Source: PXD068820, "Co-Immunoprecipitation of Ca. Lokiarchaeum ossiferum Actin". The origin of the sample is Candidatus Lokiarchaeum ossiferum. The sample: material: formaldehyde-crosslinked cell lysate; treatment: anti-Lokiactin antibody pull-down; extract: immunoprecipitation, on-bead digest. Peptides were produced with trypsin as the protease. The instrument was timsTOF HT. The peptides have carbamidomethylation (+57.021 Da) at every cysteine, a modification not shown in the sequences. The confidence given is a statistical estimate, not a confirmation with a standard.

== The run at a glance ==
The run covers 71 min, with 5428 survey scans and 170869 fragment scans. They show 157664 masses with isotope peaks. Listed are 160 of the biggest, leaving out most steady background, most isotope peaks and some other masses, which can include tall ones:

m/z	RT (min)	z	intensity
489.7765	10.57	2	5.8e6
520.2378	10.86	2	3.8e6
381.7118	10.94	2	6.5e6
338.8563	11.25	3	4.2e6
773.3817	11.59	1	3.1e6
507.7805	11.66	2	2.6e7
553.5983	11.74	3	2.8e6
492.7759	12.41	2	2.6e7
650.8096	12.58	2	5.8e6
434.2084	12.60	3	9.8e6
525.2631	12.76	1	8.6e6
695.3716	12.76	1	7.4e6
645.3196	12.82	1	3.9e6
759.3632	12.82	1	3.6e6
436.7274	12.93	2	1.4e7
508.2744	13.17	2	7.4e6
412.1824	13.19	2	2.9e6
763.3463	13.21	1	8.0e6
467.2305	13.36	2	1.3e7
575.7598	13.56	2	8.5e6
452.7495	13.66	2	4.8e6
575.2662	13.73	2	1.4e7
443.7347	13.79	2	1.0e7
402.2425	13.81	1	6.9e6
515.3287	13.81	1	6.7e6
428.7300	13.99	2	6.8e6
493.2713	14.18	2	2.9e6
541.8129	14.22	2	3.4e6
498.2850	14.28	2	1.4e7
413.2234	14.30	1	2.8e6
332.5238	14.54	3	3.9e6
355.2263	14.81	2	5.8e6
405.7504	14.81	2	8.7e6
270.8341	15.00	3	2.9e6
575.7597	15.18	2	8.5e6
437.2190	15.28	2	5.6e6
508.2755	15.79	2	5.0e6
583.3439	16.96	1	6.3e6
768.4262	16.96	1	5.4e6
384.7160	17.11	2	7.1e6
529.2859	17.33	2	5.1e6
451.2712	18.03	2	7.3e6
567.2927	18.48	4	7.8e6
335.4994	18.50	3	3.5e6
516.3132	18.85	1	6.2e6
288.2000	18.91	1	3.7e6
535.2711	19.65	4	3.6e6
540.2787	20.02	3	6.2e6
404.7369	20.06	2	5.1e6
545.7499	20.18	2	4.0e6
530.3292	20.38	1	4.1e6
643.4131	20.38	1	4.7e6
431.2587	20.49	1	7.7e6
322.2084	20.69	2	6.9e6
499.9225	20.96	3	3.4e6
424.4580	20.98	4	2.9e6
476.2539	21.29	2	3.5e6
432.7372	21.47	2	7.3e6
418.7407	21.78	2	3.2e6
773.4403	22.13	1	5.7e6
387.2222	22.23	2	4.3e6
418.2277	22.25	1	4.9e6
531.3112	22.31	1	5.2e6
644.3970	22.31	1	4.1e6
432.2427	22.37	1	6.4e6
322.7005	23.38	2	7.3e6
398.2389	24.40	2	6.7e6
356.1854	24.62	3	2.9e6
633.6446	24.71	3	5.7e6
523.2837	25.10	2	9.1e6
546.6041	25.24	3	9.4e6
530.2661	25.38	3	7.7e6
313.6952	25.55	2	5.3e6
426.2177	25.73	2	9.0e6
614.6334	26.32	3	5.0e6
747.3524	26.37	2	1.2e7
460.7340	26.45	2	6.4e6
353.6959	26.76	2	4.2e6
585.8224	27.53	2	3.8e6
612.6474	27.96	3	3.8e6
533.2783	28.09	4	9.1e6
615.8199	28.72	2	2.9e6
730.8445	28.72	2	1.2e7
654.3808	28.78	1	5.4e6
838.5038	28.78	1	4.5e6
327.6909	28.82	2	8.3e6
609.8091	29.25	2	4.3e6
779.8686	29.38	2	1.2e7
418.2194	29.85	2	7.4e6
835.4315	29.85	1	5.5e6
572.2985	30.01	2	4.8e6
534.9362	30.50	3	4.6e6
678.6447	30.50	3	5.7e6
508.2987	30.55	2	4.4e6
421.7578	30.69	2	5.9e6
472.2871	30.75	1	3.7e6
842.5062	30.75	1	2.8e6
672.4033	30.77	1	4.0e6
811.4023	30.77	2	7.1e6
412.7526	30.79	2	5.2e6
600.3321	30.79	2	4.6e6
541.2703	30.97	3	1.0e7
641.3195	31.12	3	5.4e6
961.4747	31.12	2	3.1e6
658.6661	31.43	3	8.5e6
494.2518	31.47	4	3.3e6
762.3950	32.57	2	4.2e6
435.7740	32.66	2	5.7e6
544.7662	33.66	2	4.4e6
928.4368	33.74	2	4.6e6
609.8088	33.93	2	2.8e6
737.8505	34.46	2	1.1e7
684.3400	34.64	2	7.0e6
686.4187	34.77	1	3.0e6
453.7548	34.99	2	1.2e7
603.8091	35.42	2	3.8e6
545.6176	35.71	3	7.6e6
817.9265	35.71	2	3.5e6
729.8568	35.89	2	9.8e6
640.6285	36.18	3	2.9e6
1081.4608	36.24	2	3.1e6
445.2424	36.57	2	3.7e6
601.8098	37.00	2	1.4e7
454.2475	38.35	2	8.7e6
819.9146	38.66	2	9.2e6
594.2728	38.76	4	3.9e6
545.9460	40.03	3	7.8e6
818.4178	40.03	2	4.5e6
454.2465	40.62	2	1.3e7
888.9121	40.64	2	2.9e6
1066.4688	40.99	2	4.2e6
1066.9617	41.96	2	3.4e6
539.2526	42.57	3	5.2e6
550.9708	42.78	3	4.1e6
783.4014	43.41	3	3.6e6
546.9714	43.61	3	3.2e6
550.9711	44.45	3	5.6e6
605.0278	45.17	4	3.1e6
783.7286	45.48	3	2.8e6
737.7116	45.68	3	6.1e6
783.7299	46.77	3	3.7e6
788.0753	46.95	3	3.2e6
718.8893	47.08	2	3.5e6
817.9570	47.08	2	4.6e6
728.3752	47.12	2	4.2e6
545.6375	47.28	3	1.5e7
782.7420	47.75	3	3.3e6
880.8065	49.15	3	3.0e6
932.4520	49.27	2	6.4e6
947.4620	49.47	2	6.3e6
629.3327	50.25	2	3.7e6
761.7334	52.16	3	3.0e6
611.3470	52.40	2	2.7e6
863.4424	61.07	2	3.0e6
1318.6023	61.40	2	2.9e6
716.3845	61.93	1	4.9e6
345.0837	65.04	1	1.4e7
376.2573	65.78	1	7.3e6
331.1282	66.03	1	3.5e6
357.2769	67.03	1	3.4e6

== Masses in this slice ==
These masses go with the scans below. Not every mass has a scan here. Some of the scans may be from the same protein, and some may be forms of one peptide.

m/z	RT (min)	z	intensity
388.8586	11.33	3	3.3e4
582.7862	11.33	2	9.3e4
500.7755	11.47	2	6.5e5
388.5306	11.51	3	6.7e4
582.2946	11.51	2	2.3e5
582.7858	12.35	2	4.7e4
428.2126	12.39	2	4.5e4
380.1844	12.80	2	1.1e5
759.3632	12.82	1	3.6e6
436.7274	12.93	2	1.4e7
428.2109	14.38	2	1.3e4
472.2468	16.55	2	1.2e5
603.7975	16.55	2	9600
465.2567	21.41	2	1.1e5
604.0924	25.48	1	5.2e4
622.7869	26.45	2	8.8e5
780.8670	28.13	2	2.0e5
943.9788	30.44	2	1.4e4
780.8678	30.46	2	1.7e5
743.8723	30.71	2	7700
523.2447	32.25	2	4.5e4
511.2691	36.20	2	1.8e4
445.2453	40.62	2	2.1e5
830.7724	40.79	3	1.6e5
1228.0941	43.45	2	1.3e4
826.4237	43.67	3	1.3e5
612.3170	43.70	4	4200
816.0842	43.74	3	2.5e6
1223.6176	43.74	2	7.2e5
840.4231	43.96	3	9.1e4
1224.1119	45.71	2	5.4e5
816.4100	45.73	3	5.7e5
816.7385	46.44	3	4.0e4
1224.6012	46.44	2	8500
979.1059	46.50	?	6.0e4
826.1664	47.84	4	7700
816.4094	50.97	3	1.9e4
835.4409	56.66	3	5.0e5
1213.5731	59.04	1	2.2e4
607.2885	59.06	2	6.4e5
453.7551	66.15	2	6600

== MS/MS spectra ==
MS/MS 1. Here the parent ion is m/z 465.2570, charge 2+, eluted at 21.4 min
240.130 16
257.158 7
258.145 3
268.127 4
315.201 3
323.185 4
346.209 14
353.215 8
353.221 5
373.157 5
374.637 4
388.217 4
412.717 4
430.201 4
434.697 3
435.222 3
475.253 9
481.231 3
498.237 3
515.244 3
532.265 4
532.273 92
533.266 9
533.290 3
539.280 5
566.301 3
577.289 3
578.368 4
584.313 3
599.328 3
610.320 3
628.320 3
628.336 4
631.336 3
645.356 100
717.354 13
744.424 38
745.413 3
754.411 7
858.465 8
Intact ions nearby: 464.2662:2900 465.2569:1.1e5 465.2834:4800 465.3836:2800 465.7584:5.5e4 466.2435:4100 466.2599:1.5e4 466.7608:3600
Proposed sequence: ANVLGEAQK
Confidence: very strong, 99%
Explained peaks: a3+ at 257.158, y2-NH3+ at 258.145, b3-NH3+ at 268.127, y6++ at 323.185, y3+ at 346.209, y4+ at 475.253, y5-NH3+ at 515.244, y5+ at 532.273, b6-H2O+ at 566.301, b6+ at 584.313, y6-NH3+ at 628.336, y6+ at 645.356, y7+ at 744.424, y8+ at 858.465

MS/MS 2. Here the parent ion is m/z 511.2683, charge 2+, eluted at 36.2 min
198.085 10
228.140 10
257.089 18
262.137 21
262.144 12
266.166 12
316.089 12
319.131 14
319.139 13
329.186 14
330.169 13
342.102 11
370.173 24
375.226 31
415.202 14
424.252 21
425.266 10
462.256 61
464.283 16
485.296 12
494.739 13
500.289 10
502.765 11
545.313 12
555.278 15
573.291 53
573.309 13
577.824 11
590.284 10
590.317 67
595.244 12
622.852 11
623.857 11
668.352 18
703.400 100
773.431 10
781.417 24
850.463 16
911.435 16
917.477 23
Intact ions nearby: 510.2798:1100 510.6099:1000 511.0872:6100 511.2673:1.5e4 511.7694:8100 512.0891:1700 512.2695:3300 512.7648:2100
Proposed sequence: NGFIQSLKD
Confidence: very strong, 99%
Explained peaks: y2+ at 262.137, b3+ at 319.139, y3+ at 375.226, b4-NH3+ at 415.202, y4+ at 462.256, precursor-NH3++ at 502.765, y5-NH3+ at 573.291, y5+ at 590.317, y6+ at 703.400, y7+ at 850.463

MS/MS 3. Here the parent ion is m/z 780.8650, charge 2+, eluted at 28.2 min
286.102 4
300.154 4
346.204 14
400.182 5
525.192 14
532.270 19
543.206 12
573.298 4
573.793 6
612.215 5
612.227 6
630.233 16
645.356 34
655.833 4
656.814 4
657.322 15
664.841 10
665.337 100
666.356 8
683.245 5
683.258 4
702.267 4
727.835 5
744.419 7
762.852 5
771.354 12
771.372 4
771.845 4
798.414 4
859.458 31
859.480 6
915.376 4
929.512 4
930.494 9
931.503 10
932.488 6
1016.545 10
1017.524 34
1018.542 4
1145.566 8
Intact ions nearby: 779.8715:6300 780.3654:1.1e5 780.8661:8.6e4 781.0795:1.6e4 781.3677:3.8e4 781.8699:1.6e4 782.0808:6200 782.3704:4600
Proposed sequence: DDPSQSAN[Deamidated]VLGEAQK via the M+1 peak
Confidence: strong, 90%
Explained peaks: internal LGE at 300.154, y3+ at 346.204, internal PSQS at 400.182, b5-H2O+ at 525.192, y5+ at 532.270, b5+ at 543.206, y11++ at 573.298, b6-H2O+ at 612.227, b6+ at 630.233, y6+ at 645.356, y13-NH3++ at 656.814, y13-NH3++ 13C at 657.322, y13++ at 665.337, b7-H2O+ at 683.258, y7+ at 744.419, precursor-H2O++ at 771.354, precursor-NH3++ at 771.845, y8+ at 859.458, b9+ at 915.376, y9+ at 930.494, y9+ 13C at 931.503, y10+ at 1017.524, y11+ at 1145.566

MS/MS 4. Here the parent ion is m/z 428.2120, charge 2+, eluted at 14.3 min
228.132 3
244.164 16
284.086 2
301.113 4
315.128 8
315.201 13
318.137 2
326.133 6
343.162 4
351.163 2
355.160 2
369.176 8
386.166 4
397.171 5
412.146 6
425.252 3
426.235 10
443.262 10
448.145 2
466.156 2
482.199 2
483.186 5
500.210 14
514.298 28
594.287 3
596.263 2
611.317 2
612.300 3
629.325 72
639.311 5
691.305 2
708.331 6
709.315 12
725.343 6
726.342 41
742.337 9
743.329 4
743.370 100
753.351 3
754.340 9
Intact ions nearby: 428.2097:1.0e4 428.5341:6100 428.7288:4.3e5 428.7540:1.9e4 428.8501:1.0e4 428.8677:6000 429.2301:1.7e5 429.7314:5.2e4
Proposed sequence: no reliable match

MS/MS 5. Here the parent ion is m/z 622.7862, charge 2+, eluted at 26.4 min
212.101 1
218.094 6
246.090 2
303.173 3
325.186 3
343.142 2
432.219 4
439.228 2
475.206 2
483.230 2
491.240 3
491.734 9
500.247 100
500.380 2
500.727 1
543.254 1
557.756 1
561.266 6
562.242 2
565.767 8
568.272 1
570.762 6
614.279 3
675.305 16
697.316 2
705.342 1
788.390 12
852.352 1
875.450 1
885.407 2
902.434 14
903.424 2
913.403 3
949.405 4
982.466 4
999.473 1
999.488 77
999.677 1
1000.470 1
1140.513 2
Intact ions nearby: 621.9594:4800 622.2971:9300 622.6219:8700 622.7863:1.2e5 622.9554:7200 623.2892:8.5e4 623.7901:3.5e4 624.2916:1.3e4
Proposed sequence: NMPNLNEEQR
Confidence: very strong, 99%
Explained peaks: internal PN at 212.101, a2+ at 218.094, b2+ at 246.090, y2+ at 303.173, internal PNL at 325.186, b3+ at 343.142, y3+ at 432.219, internal PNLN at 439.228, y8-H2O++ at 491.240, y8-NH3++ at 491.734, y8++ at 500.247, y4-H2O+ at 543.254, y4+ at 561.266, y9++ at 565.767, internal PNLNE at 568.272, precursor-NH3++ at 614.279, y5+ at 675.305, internal PNLNEE at 697.316, y6+ at 788.390, y7-NH3+ at 885.407, y7+ at 902.434, y8-NH3+ at 982.466, y8+ at 999.488

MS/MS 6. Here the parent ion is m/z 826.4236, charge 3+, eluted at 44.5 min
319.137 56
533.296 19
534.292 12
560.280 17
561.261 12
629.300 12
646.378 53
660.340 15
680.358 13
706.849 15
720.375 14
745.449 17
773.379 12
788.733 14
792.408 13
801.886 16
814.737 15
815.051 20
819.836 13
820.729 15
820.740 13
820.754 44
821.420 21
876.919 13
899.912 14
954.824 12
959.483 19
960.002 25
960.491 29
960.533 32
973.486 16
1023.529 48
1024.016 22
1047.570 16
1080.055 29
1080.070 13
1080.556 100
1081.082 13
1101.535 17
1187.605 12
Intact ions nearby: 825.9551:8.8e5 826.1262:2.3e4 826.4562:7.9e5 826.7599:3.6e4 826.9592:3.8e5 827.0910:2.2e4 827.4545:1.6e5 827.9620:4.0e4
Proposed sequence: no peptide assigned

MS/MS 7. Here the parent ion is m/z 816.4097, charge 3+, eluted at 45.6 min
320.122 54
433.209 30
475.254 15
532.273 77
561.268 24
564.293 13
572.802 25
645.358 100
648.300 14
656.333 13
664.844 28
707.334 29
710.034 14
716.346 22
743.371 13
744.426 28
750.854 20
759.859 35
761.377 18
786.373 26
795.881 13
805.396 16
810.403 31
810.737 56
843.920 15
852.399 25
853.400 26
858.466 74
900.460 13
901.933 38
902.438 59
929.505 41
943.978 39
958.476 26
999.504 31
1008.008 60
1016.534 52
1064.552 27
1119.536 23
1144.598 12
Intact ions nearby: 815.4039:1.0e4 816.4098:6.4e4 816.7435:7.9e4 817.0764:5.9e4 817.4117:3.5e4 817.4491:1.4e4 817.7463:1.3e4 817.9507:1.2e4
Compared with scan 1, the neutral mass is about 1517.71 Da heavier. Shared peaks include that scan's y4+, y5+, y6+, y7+ and y8+.
Proposed sequence: N[Deamidated]GFIQSLKDDPSQSANVLGEAQK
Confidence: very strong, 98%
Explained peaks: b3+ at 320.122, b4+ at 433.209, y4+ at 475.254, y5+ at 532.273, b5+ at 561.268, y11-NH3++ at 564.293, y11++ at 572.802, y6+ at 645.358, b6+ at 648.300, y13-NH3++ at 656.333, y13++ at 664.844, b13-H2O++ at 707.334, y20+++ at 710.034, b13++ at 716.346, b7-H2O+ at 743.371, y7+ at 744.426, b14-H2O++ at 750.854, b14++ at 759.859, b7+ at 761.377, b15-H2O++ at 786.373, precursor-H2O+++ at 810.403, precursor-NH3+++ at 810.737, y16++ at 843.920, b16++ at 852.399, y8+ at 858.466, y17++ at 900.460, b17++ at 901.933, b17++ 13C at 902.438, y9+ at 929.505, y18++ at 943.978, b18++ at 958.476, y10-NH3+ at 999.504, y19++ at 1008.008, y10+ at 1016.534, y20++ at 1064.552, b10+ at 1119.536, y11+ at 1144.598

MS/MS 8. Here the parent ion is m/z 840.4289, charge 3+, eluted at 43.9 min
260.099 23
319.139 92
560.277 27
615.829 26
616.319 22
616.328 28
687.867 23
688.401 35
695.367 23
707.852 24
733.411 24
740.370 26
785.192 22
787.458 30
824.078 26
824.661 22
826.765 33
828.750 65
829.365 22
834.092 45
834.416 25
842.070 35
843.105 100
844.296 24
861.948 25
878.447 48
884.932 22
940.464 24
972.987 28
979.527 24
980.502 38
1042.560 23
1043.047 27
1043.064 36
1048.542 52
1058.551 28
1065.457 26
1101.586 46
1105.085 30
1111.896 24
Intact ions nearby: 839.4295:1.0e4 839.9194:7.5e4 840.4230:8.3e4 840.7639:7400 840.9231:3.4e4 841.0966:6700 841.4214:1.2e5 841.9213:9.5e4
Proposed sequence: NGFIQSLKDDPSQSTNVLGEAKK[Carbamyl]
Confidence: very weak, 25%
Close rivals: NGFIQSLKDDPSQSTNVLGEAK[Carbamyl]K, very weak, 15%
Explained peaks (top candidate): b3+ at 319.139, b5+ at 560.277, y6+ at 688.401, y7+ at 787.458, precursor-H2O+++ at 834.416, b18++ at 972.987, y18++ at 980.502

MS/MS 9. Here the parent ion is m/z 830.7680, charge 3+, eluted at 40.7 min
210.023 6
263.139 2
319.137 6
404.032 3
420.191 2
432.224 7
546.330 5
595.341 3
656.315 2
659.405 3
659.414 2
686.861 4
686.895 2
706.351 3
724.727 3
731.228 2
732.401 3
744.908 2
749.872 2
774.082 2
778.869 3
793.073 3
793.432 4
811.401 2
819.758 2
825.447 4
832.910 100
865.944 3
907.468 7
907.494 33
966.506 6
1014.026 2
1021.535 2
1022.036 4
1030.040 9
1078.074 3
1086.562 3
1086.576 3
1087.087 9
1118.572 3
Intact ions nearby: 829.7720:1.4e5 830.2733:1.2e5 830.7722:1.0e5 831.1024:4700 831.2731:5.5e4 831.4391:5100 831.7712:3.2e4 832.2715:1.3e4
Proposed sequence: NGFIQSLKDDPSQSTNVLGEAK[Methyl]K
Confidence: very weak, 20%
Close rivals: NGFIQSLKDDPSQSTNVLGE[Methyl]AKK, very weak, 15%
Explained peaks (top candidate): b3+ at 319.137, b4+ at 432.224, y5+ at 546.330, y6+ at 659.405, y16++ at 865.944, y19-NH3++ at 1021.535, y19-NH3++ 13C at 1022.036, y19++ at 1030.040, y20-NH3++ at 1078.074, y20++ at 1086.576

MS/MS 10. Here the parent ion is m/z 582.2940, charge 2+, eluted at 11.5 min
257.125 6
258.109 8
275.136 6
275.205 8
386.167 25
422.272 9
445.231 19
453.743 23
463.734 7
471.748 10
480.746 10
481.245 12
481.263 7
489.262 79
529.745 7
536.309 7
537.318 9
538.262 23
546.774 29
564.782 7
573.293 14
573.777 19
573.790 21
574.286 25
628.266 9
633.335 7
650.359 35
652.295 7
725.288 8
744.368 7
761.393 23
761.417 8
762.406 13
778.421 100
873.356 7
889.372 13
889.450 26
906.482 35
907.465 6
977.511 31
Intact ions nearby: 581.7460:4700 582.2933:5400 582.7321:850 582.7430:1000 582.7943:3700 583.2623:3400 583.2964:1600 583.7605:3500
Proposed sequence: ADAQQNKFNK
Confidence: very strong, 99%
Explained peaks: internal QQ at 257.125, b3+ at 258.109, b4+ at 386.167, y7-NH3++ at 445.231, y7++ at 453.743, y8-NH3++ at 480.746, y8-NH3++ 13C at 481.245, y8++ at 489.262, y9-NH3++ at 538.262, y9++ at 546.774, precursor-H2O++ at 573.293, precursor-NH3++ at 573.777, b6+ at 628.266, y5-NH3+ at 633.335, y5+ at 650.359, y6-NH3+ at 761.393, y6+ at 778.421, y7-NH3+ at 889.450, y7+ at 906.482, y8+ at 977.511

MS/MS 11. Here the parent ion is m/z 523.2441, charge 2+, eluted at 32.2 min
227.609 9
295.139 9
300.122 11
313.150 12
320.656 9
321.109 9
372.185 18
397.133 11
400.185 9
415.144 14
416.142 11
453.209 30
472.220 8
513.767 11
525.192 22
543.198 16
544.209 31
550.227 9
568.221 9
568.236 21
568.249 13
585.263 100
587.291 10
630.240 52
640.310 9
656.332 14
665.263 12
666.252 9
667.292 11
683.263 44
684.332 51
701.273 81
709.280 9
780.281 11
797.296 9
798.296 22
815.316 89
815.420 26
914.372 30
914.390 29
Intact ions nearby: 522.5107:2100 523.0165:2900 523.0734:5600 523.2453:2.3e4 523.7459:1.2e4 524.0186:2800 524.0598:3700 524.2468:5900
Proposed sequence: DDPSQSANVL
Confidence: very strong, 99%
Explained peaks: internal PSQ-H2O at 295.139, a3+ at 300.122, internal PSQ at 313.150, internal SANV at 372.185, b4-H2O+ at 397.133, internal PSQS at 400.185, b4+ at 415.144, b5-H2O+ at 525.192, b5+ at 543.198, internal PSQSAN at 585.263, b6+ at 630.240, b7-H2O+ at 683.263, b7+ at 701.273, b8-H2O+ at 797.296, b8-NH3+ at 798.296, b8+ at 815.316, y8+ at 815.420, b9+ at 914.390

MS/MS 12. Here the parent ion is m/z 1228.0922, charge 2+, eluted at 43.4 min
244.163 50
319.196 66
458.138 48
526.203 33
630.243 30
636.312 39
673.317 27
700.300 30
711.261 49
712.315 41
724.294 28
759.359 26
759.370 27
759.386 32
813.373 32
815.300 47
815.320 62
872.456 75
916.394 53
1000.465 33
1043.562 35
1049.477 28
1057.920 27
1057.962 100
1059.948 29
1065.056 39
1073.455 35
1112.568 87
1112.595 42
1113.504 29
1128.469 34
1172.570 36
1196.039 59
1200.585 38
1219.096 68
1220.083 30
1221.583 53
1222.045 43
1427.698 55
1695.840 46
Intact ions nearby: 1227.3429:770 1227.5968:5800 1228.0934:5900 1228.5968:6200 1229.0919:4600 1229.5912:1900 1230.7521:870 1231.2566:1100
Proposed sequence: DDPSQSANVLGEAQK[Carbamyl]LNDSQAPK
Confidence: weak, 40%
Explained peaks: y2+ at 244.163, b6+ at 630.243, y7+ at 759.359, b8+ at 815.320, y8+ at 872.456, y9+ at 1043.562, precursor-H2O++ at 1219.096

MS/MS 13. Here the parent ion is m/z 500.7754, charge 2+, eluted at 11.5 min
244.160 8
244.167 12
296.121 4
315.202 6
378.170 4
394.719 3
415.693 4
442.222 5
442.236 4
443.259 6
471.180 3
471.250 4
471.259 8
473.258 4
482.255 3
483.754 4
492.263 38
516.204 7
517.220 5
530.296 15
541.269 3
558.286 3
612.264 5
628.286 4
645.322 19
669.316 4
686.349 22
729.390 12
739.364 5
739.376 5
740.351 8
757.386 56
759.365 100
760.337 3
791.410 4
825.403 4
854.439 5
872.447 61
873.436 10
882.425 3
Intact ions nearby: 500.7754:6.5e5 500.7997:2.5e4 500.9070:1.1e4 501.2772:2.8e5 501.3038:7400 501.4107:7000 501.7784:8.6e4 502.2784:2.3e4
Proposed sequence: KLNDSQAPK
Confidence: very strong, 99%
Explained peaks: y2+ at 244.167, y3+ at 315.202, y4+ at 443.259, b4+ at 471.259, precursor-NH3++ at 492.263, y5+ at 530.296, b5-NH3+ at 541.269, b5+ at 558.286, y6-NH3+ at 628.286, y6+ at 645.322, b6-NH3+ at 669.316, b6+ at 686.349, a7+ at 729.390, b7-H2O+ at 739.376, b7-NH3+ at 740.351, b7+ at 757.386, y7+ at 759.365, b8+ at 854.439, y8+ at 872.447

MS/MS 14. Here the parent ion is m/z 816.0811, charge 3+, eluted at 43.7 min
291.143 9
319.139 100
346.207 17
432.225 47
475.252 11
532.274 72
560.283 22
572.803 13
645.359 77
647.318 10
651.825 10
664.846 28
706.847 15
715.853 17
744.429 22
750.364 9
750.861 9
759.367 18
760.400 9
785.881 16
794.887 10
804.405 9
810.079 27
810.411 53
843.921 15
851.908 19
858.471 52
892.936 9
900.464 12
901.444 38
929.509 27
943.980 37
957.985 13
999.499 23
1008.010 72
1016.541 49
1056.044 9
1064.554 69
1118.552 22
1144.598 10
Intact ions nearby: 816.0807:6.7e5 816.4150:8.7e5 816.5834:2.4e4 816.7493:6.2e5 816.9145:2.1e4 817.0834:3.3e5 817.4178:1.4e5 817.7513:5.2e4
Against scan 7, this peptide measures about 0.99 Da lighter. Recurring here: that scan's y11+, y11++, y13++, y16++, y17++, y18++, y19++ and y20++. Shifted by that mass: scan 7's b3+ to 319.139, b4+ to 432.225, b5+ to 560.283, b6+ to 647.318, b7+ to 760.400.
Proposed sequence: NGFIQSLKDDPSQSANVLGEAQK
Confidence: very strong, 99%
Explained peaks: a3+ at 291.143, b3+ at 319.139, y3+ at 346.207, b4+ at 432.225, y4+ at 475.252, y5+ at 532.274, b5+ at 560.283, y11++ at 572.803, y6+ at 645.359, b6+ at 647.318, b12++ at 651.825, y13++ at 664.846, b13-H2O++ at 706.847, b13++ at 715.853, y7+ at 744.429, b14-H2O++ at 750.364, b14-NH3++ at 750.861, b14++ at 759.367, b7+ at 760.400, b15-H2O++ at 785.881, b15++ at 794.887, precursor-H2O+++ at 810.079, precursor-NH3+++ at 810.411, y16++ at 843.921, b16++ at 851.908, y8+ at 858.471, b17-NH3++ at 892.936, y17++ at 900.464, b17++ at 901.444, y9+ at 929.509, y18++ at 943.980, b18++ at 957.985, y19++ at 1008.010, y10+ at 1016.541, y20-NH3++ at 1056.044, y20++ at 1064.554, b10+ at 1118.552, y11+ at 1144.598

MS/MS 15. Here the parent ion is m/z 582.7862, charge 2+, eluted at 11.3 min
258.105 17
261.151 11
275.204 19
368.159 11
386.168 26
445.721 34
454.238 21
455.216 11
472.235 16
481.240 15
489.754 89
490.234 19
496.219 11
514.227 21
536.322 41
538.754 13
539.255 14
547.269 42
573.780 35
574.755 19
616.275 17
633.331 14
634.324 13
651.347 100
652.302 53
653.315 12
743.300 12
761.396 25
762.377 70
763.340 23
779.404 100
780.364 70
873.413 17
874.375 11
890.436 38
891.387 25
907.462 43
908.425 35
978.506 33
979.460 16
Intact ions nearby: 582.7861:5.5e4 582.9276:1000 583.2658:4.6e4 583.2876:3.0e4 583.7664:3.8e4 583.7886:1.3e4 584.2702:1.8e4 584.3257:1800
Against scan 10, this peptide measures about 0.98 Da heavier. The peaks in common include that scan's b3+ and b4+. Shifted by that mass, divided by the ion's charge: that scan's y5+ to 651.347, y6+ to 779.404, y7+ to 907.462, y7++ to 454.238, y8+ to 978.506.
Proposed sequence: ADAQQN[Deamidated]KFNK
Confidence: strong, 90%
Close rivals: ADAQQNKFN[Deamidated]K, very weak, 5%
Explained peaks (top candidate): b3+ at 258.105, b4-H2O+ at 368.159, b4+ at 386.168, y7-NH3++ at 445.721, y7++ at 454.238, y8-NH3++ at 481.240, y8++ at 489.754, b5-H2O+ at 496.219, b5+ at 514.227, y4+ at 536.322, y9-NH3++ at 538.754, y9-NH3++ 13C at 539.255, y9++ at 547.269, precursor-H2O++ at 573.780, y5-NH3+ at 634.324, y5+ at 651.347, y6-NH3+ at 762.377, y6+ at 779.404, y7-NH3+ at 890.436, y7+ at 907.462, y8+ at 978.506

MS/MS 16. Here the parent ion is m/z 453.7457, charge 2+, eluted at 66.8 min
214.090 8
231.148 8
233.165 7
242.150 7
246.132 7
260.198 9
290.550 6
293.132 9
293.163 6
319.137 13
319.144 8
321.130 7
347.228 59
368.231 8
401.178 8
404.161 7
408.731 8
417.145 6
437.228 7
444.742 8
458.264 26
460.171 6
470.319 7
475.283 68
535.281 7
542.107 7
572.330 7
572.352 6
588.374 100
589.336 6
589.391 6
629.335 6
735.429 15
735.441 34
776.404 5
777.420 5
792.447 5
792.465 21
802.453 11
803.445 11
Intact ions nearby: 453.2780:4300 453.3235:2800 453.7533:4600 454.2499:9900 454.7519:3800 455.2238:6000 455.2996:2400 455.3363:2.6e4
Proposed sequence: NGFIQSLK
Confidence: strong, 90%
Explained peaks: internal IQ at 242.150, y2+ at 260.198, b3+ at 319.137, y3+ at 347.228, y6++ at 368.231, y4-NH3+ at 458.264, y4+ at 475.283, y5+ at 588.374, y6+ at 735.441, y7+ at 792.465

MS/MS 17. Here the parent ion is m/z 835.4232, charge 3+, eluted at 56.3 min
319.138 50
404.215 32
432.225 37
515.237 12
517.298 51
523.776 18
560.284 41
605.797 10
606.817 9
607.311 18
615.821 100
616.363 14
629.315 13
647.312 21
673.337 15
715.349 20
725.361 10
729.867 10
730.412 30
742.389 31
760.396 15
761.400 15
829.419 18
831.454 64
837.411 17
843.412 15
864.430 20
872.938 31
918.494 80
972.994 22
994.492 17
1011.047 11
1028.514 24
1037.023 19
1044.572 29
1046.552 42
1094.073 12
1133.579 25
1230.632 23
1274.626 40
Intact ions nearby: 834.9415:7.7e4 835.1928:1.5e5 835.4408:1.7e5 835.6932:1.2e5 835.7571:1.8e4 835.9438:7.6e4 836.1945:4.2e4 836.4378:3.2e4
Proposed sequence: NGFIQSLKDDPSQST[Formyl]NVLGEAKK
Confidence: very weak, 10%
Close rivals: NGFIQSLKDDPSQS[Formyl]TNVLGEAKK, very weak, 10%; NGFIQSLKDDPS[Formyl]QSTNVLGEAKK, very weak, 10%; NGFIQSLK[Formyl]DDPSQSTNVLGEAKK, very weak, 5%
Explained peaks (top candidate): b3+ at 319.138, b4+ at 432.225, b5+ at 560.284, b6+ at 647.312, b7-H2O+ at 742.389, b7+ at 760.396, precursor-H2O+++ at 829.419, y16-NH3++ at 864.430, y16++ at 872.938, y18++ at 972.994, y19-NH3++ at 1028.514, y19++ at 1037.023

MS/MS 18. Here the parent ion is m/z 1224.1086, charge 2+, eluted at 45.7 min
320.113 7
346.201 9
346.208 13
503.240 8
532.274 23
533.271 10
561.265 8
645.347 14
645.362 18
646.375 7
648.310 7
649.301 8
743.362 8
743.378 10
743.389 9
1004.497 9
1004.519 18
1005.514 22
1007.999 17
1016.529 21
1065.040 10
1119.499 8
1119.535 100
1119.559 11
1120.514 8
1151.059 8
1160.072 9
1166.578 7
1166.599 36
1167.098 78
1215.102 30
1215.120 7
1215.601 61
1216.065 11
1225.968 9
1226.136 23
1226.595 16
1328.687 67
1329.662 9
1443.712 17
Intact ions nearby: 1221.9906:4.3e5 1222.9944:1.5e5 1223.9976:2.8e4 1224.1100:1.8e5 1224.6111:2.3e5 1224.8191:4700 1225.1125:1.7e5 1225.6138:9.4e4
Same neutral mass as scan 7, in a different charge state and at about the same time. Recurring here: scan 7's b5+, b6+, b10+, y5+, y6+, y10+ and y19++.
Proposed sequence: N[Deamidated]GFIQSLKDDPSQSANVLGEAQK
Confidence: strong, 85%
Close rivals: NGFIQ[Deamidated]SLKDDPSQSANVLGEAQK, very weak, 5%
Explained peaks (top candidate): y3+ at 346.208, y5+ at 532.274, a5+ at 533.271, b5+ at 561.265, y6+ at 645.362, b6+ at 648.310, b7-H2O+ at 743.378, b9+ at 1004.497, y19++ at 1007.999, y10+ at 1016.529, b10+ at 1119.535, b22++ at 1151.059, y22++ at 1166.599, y22++ 13C at 1167.098, precursor-H2O++ at 1215.102, precursor-NH3++ at 1215.601, y13+ at 1328.687, y14+ at 1443.712

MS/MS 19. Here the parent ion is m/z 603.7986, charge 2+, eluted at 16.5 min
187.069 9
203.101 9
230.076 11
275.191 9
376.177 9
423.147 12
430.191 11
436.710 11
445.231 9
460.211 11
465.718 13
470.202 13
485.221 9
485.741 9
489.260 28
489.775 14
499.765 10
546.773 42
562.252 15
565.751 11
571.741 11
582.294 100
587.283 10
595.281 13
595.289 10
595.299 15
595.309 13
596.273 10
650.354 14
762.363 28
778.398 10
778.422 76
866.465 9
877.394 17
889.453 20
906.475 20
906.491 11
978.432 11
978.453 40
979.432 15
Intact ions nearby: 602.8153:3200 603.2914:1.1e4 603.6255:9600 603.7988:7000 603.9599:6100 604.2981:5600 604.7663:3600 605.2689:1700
Against scan 10, this peptide measures about 43.01 Da heavier. The peaks in common include scan 10's y5+, y6+, y7+, y8++ and y9++.
Proposed sequence: [Carbamyl]-ADAQQNKFNK
Confidence: moderate, 75%
Explained peaks: b2+ at 230.076, y7-NH3++ at 445.231, y8++ at 489.260, y9++ at 546.773, precursor-NH3++ at 595.281, y5+ at 650.354, y6+ at 778.422, y7-NH3+ at 889.453, y7+ at 906.475

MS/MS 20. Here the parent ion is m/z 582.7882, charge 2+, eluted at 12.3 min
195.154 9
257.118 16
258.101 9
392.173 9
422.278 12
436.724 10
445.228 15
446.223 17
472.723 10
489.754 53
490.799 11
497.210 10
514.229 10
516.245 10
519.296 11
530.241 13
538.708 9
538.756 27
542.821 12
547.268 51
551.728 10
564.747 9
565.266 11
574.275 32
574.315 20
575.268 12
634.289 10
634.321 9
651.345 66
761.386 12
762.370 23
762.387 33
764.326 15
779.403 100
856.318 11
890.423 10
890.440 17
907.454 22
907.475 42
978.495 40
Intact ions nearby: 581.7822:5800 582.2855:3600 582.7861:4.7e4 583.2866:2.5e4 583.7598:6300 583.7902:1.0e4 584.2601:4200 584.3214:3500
The same precursor as scan 15. A modification may sit on another residue here, which would move the fragments between the two sites. Shared peaks include that scan's b5+, y5+, y6+, y7+, y8+, y8++ and y9++.
Proposed sequence: ADAQQNKFN[Deamidated]K
Confidence: moderate, 80%
Close rivals: ADAQQN[Deamidated]KFNK, very weak, 15%
Explained peaks (top candidate): y8++ at 489.754, b5+ at 514.229, y9-NH3++ at 538.756, y9++ at 547.268, precursor-NH3++ at 574.275, y5-NH3+ at 634.321, y5+ at 651.345, y6-NH3+ at 762.370, y6+ at 779.403, y7-NH3+ at 890.440, y7+ at 907.454, y8+ at 978.495

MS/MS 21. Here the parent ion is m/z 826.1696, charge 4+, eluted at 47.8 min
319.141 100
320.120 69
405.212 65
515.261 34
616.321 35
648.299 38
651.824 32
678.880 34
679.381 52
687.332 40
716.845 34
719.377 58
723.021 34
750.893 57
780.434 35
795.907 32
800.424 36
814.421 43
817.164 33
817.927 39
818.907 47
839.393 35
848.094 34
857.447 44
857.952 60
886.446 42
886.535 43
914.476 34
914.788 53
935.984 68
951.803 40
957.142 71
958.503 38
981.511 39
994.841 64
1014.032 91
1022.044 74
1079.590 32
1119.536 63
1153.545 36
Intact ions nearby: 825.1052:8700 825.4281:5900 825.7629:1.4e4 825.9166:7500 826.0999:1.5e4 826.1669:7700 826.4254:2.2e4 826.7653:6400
Proposed sequence: NGFIQ[Deamidated]SLKDDPSQSANVLGEAQKLNDSQAPK via the M+1 peak
Confidence: very weak, 10%
Close rivals: N[Deamidated]GFIQSLKDDPSQSAN[Deamidated]VLGEAQKLNDSQAPK, very weak, 5%; NGFIQSLKDDPSQSANVLGEAQKLNDSQ[Deamidated]APK via the M+1 peak, very weak, 5%; N[Deamidated]GFIQSLKDDPSQSANVLGEAQ[Deamidated]KLNDSQAPK, very weak, 5%
Explained peaks (top candidate): b3+ at 319.141, b6+ at 648.299, b24+++ at 848.094, y27+++ at 957.142, y28+++ at 994.841, b10+ at 1119.536

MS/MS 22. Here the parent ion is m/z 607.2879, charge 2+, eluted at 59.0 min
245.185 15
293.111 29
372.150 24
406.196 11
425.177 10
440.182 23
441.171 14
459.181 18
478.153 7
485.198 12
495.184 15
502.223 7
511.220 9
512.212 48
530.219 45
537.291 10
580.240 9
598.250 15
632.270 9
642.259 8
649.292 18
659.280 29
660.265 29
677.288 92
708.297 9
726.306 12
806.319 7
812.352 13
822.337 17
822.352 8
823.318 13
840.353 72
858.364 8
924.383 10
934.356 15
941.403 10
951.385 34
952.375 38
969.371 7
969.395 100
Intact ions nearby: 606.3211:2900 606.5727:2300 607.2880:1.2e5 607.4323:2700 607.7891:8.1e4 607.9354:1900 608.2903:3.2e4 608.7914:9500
Proposed sequence: DQQSAFYEIL
Confidence: very strong, 98%
Explained peaks: y2+ at 245.185, internal YE at 293.111, b3+ at 372.150, internal YEI at 406.196, internal FYE at 440.182, b4-H2O+ at 441.171, b4+ at 459.181, a5+ at 502.223, internal AFYE at 511.220, b5-H2O+ at 512.212, b5+ at 530.219, y4+ at 537.291, a6+ at 649.292, b6-H2O+ at 659.280, b6-NH3+ at 660.265, b6+ at 677.288, a7+ at 812.352, b7-H2O+ at 822.337, b7-NH3+ at 823.318, b7+ at 840.353, a8+ at 941.403, b8-H2O+ at 951.385, b8-NH3+ at 952.375, b8+ at 969.395

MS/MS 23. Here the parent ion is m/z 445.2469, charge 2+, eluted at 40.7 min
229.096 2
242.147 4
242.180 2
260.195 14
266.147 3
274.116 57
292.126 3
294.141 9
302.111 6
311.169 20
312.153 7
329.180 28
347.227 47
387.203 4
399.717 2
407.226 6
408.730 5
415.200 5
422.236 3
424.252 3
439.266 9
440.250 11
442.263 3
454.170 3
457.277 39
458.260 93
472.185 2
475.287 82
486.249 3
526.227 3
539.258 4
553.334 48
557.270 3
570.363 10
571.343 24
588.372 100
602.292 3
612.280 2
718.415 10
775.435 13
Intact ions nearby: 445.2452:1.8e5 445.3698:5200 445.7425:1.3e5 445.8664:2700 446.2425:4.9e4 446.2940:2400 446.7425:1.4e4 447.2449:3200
Proposed sequence: no reliable match

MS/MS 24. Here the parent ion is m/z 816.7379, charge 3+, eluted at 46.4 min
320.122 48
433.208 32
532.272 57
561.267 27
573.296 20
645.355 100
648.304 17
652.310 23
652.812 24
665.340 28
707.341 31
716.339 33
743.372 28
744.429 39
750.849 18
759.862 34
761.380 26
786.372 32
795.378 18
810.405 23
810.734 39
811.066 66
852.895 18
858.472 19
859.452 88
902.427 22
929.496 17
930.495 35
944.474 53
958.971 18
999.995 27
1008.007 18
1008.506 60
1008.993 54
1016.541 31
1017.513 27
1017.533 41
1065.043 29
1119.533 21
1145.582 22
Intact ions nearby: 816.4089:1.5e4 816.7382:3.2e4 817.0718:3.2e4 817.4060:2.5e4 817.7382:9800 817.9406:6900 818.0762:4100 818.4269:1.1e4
Against scan 7, this peptide measures about 0.98 Da heavier. Shared peaks include scan 7's b6+, b7+, b10+, b13++, b14++, y5+, y6+ and y7+. Shifted by that mass, divided by the ion's charge: scan 7's b16++ to 852.895, b17++ to 902.427, b18++ to 958.971, y8+ to 859.452, y9+ to 930.495.
Proposed sequence: N[Deamidated]GFIQSLKDDPSQSAN[Deamidated]VLGEAQK
Confidence: very strong, 98%
Explained peaks: b3+ at 320.122, b4+ at 433.208, y5+ at 532.272, b5+ at 561.267, y11++ at 573.296, y6+ at 645.355, b6+ at 648.304, b12++ at 652.310, b12++ 13C at 652.812, y13++ at 665.340, b13-H2O++ at 707.341, b13++ at 716.339, b7-H2O+ at 743.372, y7+ at 744.429, b14-H2O++ at 750.849, b14++ at 759.862, b7+ at 761.380, b15-H2O++ at 786.372, b15++ at 795.378, precursor-H2O+++ at 810.734, precursor-NH3+++ at 811.066, b16++ at 852.895, y8+ at 859.452, b17++ at 902.427, y9+ at 930.495, y18++ at 944.474, b18++ at 958.971, y19-NH3++ at 999.995, y19++ at 1008.506, y10+ at 1017.513, y20++ at 1065.043, b10+ at 1119.533, y11+ at 1145.582

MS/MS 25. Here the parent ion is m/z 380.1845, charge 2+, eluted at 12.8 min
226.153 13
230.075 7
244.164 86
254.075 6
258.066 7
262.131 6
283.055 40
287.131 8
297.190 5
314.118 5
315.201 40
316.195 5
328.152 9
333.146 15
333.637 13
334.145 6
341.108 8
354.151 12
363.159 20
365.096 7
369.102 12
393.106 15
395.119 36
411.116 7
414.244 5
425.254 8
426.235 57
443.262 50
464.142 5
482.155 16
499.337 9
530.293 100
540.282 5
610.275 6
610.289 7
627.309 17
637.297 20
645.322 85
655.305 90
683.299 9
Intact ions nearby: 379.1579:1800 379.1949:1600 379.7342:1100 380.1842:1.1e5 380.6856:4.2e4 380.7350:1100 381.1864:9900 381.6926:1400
Compared with scan 13, the neutral mass is about 241.18 Da lighter. Shared peaks include scan 13's y2+, y3+, y4+, y5+ and y6+. Moved by the same mass: that scan's b4+ to 230.075 (b2+ here).
Proposed sequence: NDSQAPK
Confidence: very strong, 99%
Explained peaks: y2-H2O+ at 226.153, b2+ at 230.075, y2+ at 244.164, y3-H2O+ at 297.190, y3+ at 315.201, y4-NH3+ at 426.235, y4+ at 443.262, y5+ at 530.293, y6-H2O+ at 627.309, y6+ at 645.322

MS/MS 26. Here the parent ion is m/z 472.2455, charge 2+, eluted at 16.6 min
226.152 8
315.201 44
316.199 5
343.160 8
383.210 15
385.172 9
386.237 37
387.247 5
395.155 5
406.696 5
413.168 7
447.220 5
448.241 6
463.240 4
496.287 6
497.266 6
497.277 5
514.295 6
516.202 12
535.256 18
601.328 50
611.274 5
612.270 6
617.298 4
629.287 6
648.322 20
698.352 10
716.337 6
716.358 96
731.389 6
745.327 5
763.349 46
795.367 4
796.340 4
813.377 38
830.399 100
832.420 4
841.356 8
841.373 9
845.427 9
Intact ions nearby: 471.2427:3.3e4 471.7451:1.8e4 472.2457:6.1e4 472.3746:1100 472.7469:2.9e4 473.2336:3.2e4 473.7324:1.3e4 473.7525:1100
Proposed sequence: LNDSQAPKA
Confidence: very strong, 99%
Explained peaks: internal PK at 226.152, y3+ at 315.201, b3+ at 343.160, y4+ at 386.237, y8-H2O++ at 406.696, b4-NH3+ at 413.168, precursor-H2O++ at 463.240, y5-NH3+ at 497.277, y5+ at 514.295, y6+ at 601.328, b6-H2O+ at 611.274, b6+ at 629.287, y7-H2O+ at 698.352, y7+ at 716.358, y8-NH3+ at 813.377, y8+ at 830.399

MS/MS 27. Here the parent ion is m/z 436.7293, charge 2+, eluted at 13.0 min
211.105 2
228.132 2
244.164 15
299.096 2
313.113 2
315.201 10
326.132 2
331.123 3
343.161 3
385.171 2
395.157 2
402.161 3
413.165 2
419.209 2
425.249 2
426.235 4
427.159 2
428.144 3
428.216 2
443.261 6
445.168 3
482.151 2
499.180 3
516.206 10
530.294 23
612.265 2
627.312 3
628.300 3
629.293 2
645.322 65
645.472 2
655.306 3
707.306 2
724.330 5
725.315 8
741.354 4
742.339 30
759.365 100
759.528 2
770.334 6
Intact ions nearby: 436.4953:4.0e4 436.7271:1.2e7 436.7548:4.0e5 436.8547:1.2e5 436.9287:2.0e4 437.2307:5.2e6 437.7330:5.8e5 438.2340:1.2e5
Compared with scan 26, this peptide measures about 71.03 Da lighter. Shared peaks include that scan's b3+ and b6+. Moved by the same mass: scan 26's y3+ to 244.164 (y2+ here), y4+ to 315.201 (y3+ here), y5+ to 443.261 (y4+ here), y6+ to 530.294 (y5+ here), y7+ to 645.322 (y6+ here).
Proposed sequence: LNDSQAPK
Confidence: very strong, 99%
Explained peaks: b2-NH3+ at 211.105, b2+ at 228.132, y2+ at 244.164, internal DSQ-H2O at 313.113, y3+ at 315.201, b3-NH3+ at 326.132, internal DSQ at 331.123, b3+ at 343.161, internal DSQA at 402.161, b4-NH3+ at 413.165, y4-H2O+ at 425.249, y4-NH3+ at 426.235, precursor-NH3++ at 428.216, y4+ at 443.261, internal NDSQ at 445.168, y5+ at 530.294, b6-NH3+ at 612.265, y6-H2O+ at 627.312, y6-NH3+ at 628.300, b6+ at 629.293, y6+ at 645.322, y7-H2O+ at 741.354, y7-NH3+ at 742.339, y7+ at 759.365

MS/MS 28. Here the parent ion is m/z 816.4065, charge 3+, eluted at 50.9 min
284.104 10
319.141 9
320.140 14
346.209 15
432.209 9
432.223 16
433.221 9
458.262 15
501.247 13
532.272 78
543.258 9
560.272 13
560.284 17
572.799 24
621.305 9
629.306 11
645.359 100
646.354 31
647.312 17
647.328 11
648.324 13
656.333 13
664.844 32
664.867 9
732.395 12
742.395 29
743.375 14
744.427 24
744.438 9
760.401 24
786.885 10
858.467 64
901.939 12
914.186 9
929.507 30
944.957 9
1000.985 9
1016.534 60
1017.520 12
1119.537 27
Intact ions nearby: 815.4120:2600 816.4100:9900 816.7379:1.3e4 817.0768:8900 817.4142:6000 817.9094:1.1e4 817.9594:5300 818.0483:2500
Proposed sequence: unidentified

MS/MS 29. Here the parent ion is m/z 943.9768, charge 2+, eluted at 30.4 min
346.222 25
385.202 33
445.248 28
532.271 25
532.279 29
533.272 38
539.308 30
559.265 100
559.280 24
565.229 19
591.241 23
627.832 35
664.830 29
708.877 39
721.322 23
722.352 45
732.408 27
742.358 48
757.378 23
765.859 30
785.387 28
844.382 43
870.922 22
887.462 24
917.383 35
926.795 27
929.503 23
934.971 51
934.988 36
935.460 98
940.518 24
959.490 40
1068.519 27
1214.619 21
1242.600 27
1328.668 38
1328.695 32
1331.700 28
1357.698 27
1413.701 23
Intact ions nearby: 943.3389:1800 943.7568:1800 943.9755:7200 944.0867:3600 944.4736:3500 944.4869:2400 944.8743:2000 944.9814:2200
Relative to scan 14, the neutral mass is about 559.28 Da lighter. The peaks in common include scan 14's y5+ and y9+. Shifted by that mass: that scan's b10+ to 559.265 (b5+ here).
Proposed sequence: SLKDDPSQSANVLGEAQK
Confidence: moderate, 70%
Explained peaks: y5+ at 532.271, b5+ at 559.265, y14++ at 722.352, b17++ at 870.922, y9+ at 929.503, precursor-H2O++ at 934.971, precursor-NH3++ at 935.460, y12-NH3+ at 1214.619, b12+ at 1242.600, y13+ at 1328.668

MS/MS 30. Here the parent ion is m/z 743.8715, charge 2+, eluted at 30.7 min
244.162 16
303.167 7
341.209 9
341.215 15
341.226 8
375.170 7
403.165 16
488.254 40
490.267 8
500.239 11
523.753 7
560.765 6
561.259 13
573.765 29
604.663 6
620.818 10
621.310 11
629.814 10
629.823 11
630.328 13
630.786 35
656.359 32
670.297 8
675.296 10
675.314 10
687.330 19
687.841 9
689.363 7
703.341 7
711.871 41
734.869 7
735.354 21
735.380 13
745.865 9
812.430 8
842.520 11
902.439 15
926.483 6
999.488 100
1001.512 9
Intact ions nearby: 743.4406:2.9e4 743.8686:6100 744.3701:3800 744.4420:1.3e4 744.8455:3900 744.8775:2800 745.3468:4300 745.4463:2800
Relative to scan 5, this peptide measures about 242.17 Da heavier. Recurring here: that scan's y4+, y5+, y7+, y8+ and y8++. Shifted by that mass: scan 5's b2+ to 488.254 (b4+ here).
Proposed sequence: ILNM[Oxidation]PNLNEEQR
Confidence: very strong, 99%
Explained peaks: b3+ at 341.215, internal LNM[Oxidation] at 375.170, b4+ at 488.254, y8++ at 500.239, y4+ at 561.259, y9++ at 573.765, y10++ at 630.786, y5+ at 675.314, y11++ at 687.330, precursor-CH4SO++ at 711.871, precursor-H2O++ at 734.869, precursor-NH3++ at 735.354, b7+ at 812.430, y7+ at 902.439, b8+ at 926.483, y8+ at 999.488

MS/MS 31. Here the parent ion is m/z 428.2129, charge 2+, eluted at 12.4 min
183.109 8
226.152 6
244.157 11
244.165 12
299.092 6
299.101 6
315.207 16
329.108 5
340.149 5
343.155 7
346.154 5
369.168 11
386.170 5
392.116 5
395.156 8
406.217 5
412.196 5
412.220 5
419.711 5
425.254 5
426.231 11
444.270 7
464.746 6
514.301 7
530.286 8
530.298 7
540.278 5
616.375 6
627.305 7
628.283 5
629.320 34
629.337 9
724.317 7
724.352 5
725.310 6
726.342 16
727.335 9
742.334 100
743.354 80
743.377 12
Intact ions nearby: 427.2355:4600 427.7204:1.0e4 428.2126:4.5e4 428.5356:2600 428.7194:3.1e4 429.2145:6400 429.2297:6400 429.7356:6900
Compared with scan 27, this peptide measures about 17.03 Da lighter. Shared peaks include scan 27's y2+, y3+ and y5+. Shifted by that mass: that scan's y7+ to 742.334.
Proposed sequence: LN[Ammonia-loss]DSQAPK
Confidence: moderate, 65%
Close rivals: LNDSQ[Ammonia-loss]APK, very weak, 5%
Explained peaks (top candidate): y2+ at 244.165, y3+ at 315.207, b4-H2O+ at 395.156, y4-H2O+ at 425.254, y4-NH3+ at 426.231, y5+ at 530.298, y6-H2O+ at 627.305, y6-NH3+ at 628.283, y7-H2O+ at 724.317, y7-NH3+ at 725.310, y7+ at 742.334

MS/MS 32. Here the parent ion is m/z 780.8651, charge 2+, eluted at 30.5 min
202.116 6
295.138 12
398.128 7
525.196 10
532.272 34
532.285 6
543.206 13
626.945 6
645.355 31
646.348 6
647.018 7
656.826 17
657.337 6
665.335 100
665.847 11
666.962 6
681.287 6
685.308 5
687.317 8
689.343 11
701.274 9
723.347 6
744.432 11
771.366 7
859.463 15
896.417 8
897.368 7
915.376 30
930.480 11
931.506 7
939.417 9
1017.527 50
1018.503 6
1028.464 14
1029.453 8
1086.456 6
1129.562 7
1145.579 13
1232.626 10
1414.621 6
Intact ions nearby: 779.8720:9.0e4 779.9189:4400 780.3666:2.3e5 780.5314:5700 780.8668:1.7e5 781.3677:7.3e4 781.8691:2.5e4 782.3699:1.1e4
Proposed sequence: DDPSQSAN[Deamidated]VLGEAQK via the M+1 peak
Confidence: strong, 90%
Explained peaks: b5-H2O+ at 525.196, y5+ at 532.272, b5+ at 543.206, y6+ at 645.355, y13-NH3++ at 656.826, y13++ at 665.335, b7+ at 701.274, y7+ at 744.432, precursor-H2O++ at 771.366, y8+ at 859.463, b9-H2O+ at 897.368, b9+ at 915.376, y9+ at 930.480, y10+ at 1017.527, b10+ at 1028.464, y11+ at 1145.579, y12+ at 1232.626

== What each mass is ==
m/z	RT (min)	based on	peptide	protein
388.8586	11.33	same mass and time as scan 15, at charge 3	ADAQQN[Deamidated]KFNK (site uncertain)	spa of Staphylococcus aureus, a contaminant
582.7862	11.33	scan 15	ADAQQN[Deamidated]KFNK (site uncertain)	spa of Staphylococcus aureus, a contaminant
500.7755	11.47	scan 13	KLNDSQAPK	spa of Staphylococcus aureus, a contaminant
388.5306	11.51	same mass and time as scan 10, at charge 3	ADAQQNKFNK	spa of Staphylococcus aureus, a contaminant
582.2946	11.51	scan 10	ADAQQNKFNK	spa of Staphylococcus aureus, a contaminant
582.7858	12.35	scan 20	ADAQQNKFN[Deamidated]K (site uncertain)	spa of Staphylococcus aureus, a contaminant
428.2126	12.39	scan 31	LN[Ammonia-loss]DSQAPK (uncertain)	spa of Staphylococcus aureus, a contaminant, if the peptide is right
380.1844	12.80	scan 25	NDSQAPK	spa of Staphylococcus aureus, a contaminant
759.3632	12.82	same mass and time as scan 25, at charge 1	NDSQAPK	spa of Staphylococcus aureus, a contaminant
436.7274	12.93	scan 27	LNDSQAPK	spa of Staphylococcus aureus, a contaminant
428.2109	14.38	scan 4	no label	-
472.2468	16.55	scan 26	LNDSQAPKA	spa of Staphylococcus aureus, a contaminant
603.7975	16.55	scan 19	[Carbamyl]-ADAQQNKFNK (uncertain)	spa of Staphylococcus aureus, a contaminant, if the peptide is right
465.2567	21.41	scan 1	ANVLGEAQK	spa of Staphylococcus aureus, a contaminant
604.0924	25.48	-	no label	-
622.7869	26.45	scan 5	NMPNLNEEQR	spa of Staphylococcus aureus, a contaminant
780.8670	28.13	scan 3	DDPSQSAN[Deamidated]VLGEAQK via the M+1 peak	spa of Staphylococcus aureus, a contaminant
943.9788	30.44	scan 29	SLKDDPSQSANVLGEAQK (uncertain)	spa of Staphylococcus aureus, a contaminant, if the peptide is right
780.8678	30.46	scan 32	DDPSQSAN[Deamidated]VLGEAQK via the M+1 peak	spa of Staphylococcus aureus, a contaminant
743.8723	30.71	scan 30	ILNM[Oxidation]PNLNEEQR	spa of Staphylococcus aureus, a contaminant
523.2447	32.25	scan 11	DDPSQSANVL	spa of Staphylococcus aureus, a contaminant
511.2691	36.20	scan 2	NGFIQSLKD	spa of Staphylococcus aureus, a contaminant
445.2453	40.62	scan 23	no label	-
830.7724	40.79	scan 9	NGFIQSLKDDPSQSTNVLGEAK[Methyl]K (only a guess)	spa of Staphylococcus aureus, a contaminant, if the peptide is right
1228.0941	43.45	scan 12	DDPSQSANVLGEAQK[Carbamyl]LNDSQAPK (only a guess)	spa of Staphylococcus aureus, a contaminant, if the peptide is right
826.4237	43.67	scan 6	no label	-
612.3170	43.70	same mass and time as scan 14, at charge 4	NGFIQSLKDDPSQSANVLGEAQK	spa of Staphylococcus aureus, a contaminant
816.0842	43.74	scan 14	NGFIQSLKDDPSQSANVLGEAQK	spa of Staphylococcus aureus, a contaminant
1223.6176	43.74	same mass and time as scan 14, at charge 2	NGFIQSLKDDPSQSANVLGEAQK	spa of Staphylococcus aureus, a contaminant
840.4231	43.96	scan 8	NGFIQSLKDDPSQSTNVLGEAKK[Carbamyl] (only a guess)	spa of Staphylococcus aureus, a contaminant, if the peptide is right
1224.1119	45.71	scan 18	N[Deamidated]GFIQSLKDDPSQSANVLGEAQK (site uncertain)	spa of Staphylococcus aureus, a contaminant
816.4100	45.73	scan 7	N[Deamidated]GFIQSLKDDPSQSANVLGEAQK	spa of Staphylococcus aureus, a contaminant
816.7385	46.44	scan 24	N[Deamidated]GFIQSLKDDPSQSAN[Deamidated]VLGEAQK	spa of Staphylococcus aureus, a contaminant
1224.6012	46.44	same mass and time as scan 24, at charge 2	N[Deamidated]GFIQSLKDDPSQSAN[Deamidated]VLGEAQK	spa of Staphylococcus aureus, a contaminant
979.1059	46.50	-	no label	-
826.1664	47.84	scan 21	NGFIQ[Deamidated]SLKDDPSQSANVLGEAQKLNDSQAPK via the M+1 peak (only a guess)	spa of Staphylococcus aureus, a contaminant, if the peptide is right
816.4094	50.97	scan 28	no label	-
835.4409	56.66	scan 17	NGFIQSLKDDPSQST[Formyl]NVLGEAKK (only a guess)	spa of Staphylococcus aureus, a contaminant, if the peptide is right
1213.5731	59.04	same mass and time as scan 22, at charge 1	DQQSAFYEIL	spa of Staphylococcus aureus, a contaminant
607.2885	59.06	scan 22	DQQSAFYEIL	spa of Staphylococcus aureus, a contaminant
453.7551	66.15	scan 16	NGFIQSLK	spa of Staphylococcus aureus, a contaminant

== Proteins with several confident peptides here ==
- Scans 1, 2, 3, 5, 7, 10, 11, 13, 14, 15, 16, 18, 20, 22, 24, 25, 26, 27, 30 and 32: 14 peptides of Immunoglobulin G-binding protein A (spa, P38507, Staphylococcus aureus), a common contaminant. These scans cover residues 62-122 of its 508 residues. Scans 8, 9, 12, 17, 19, 21, 29 and 31 may belong here too.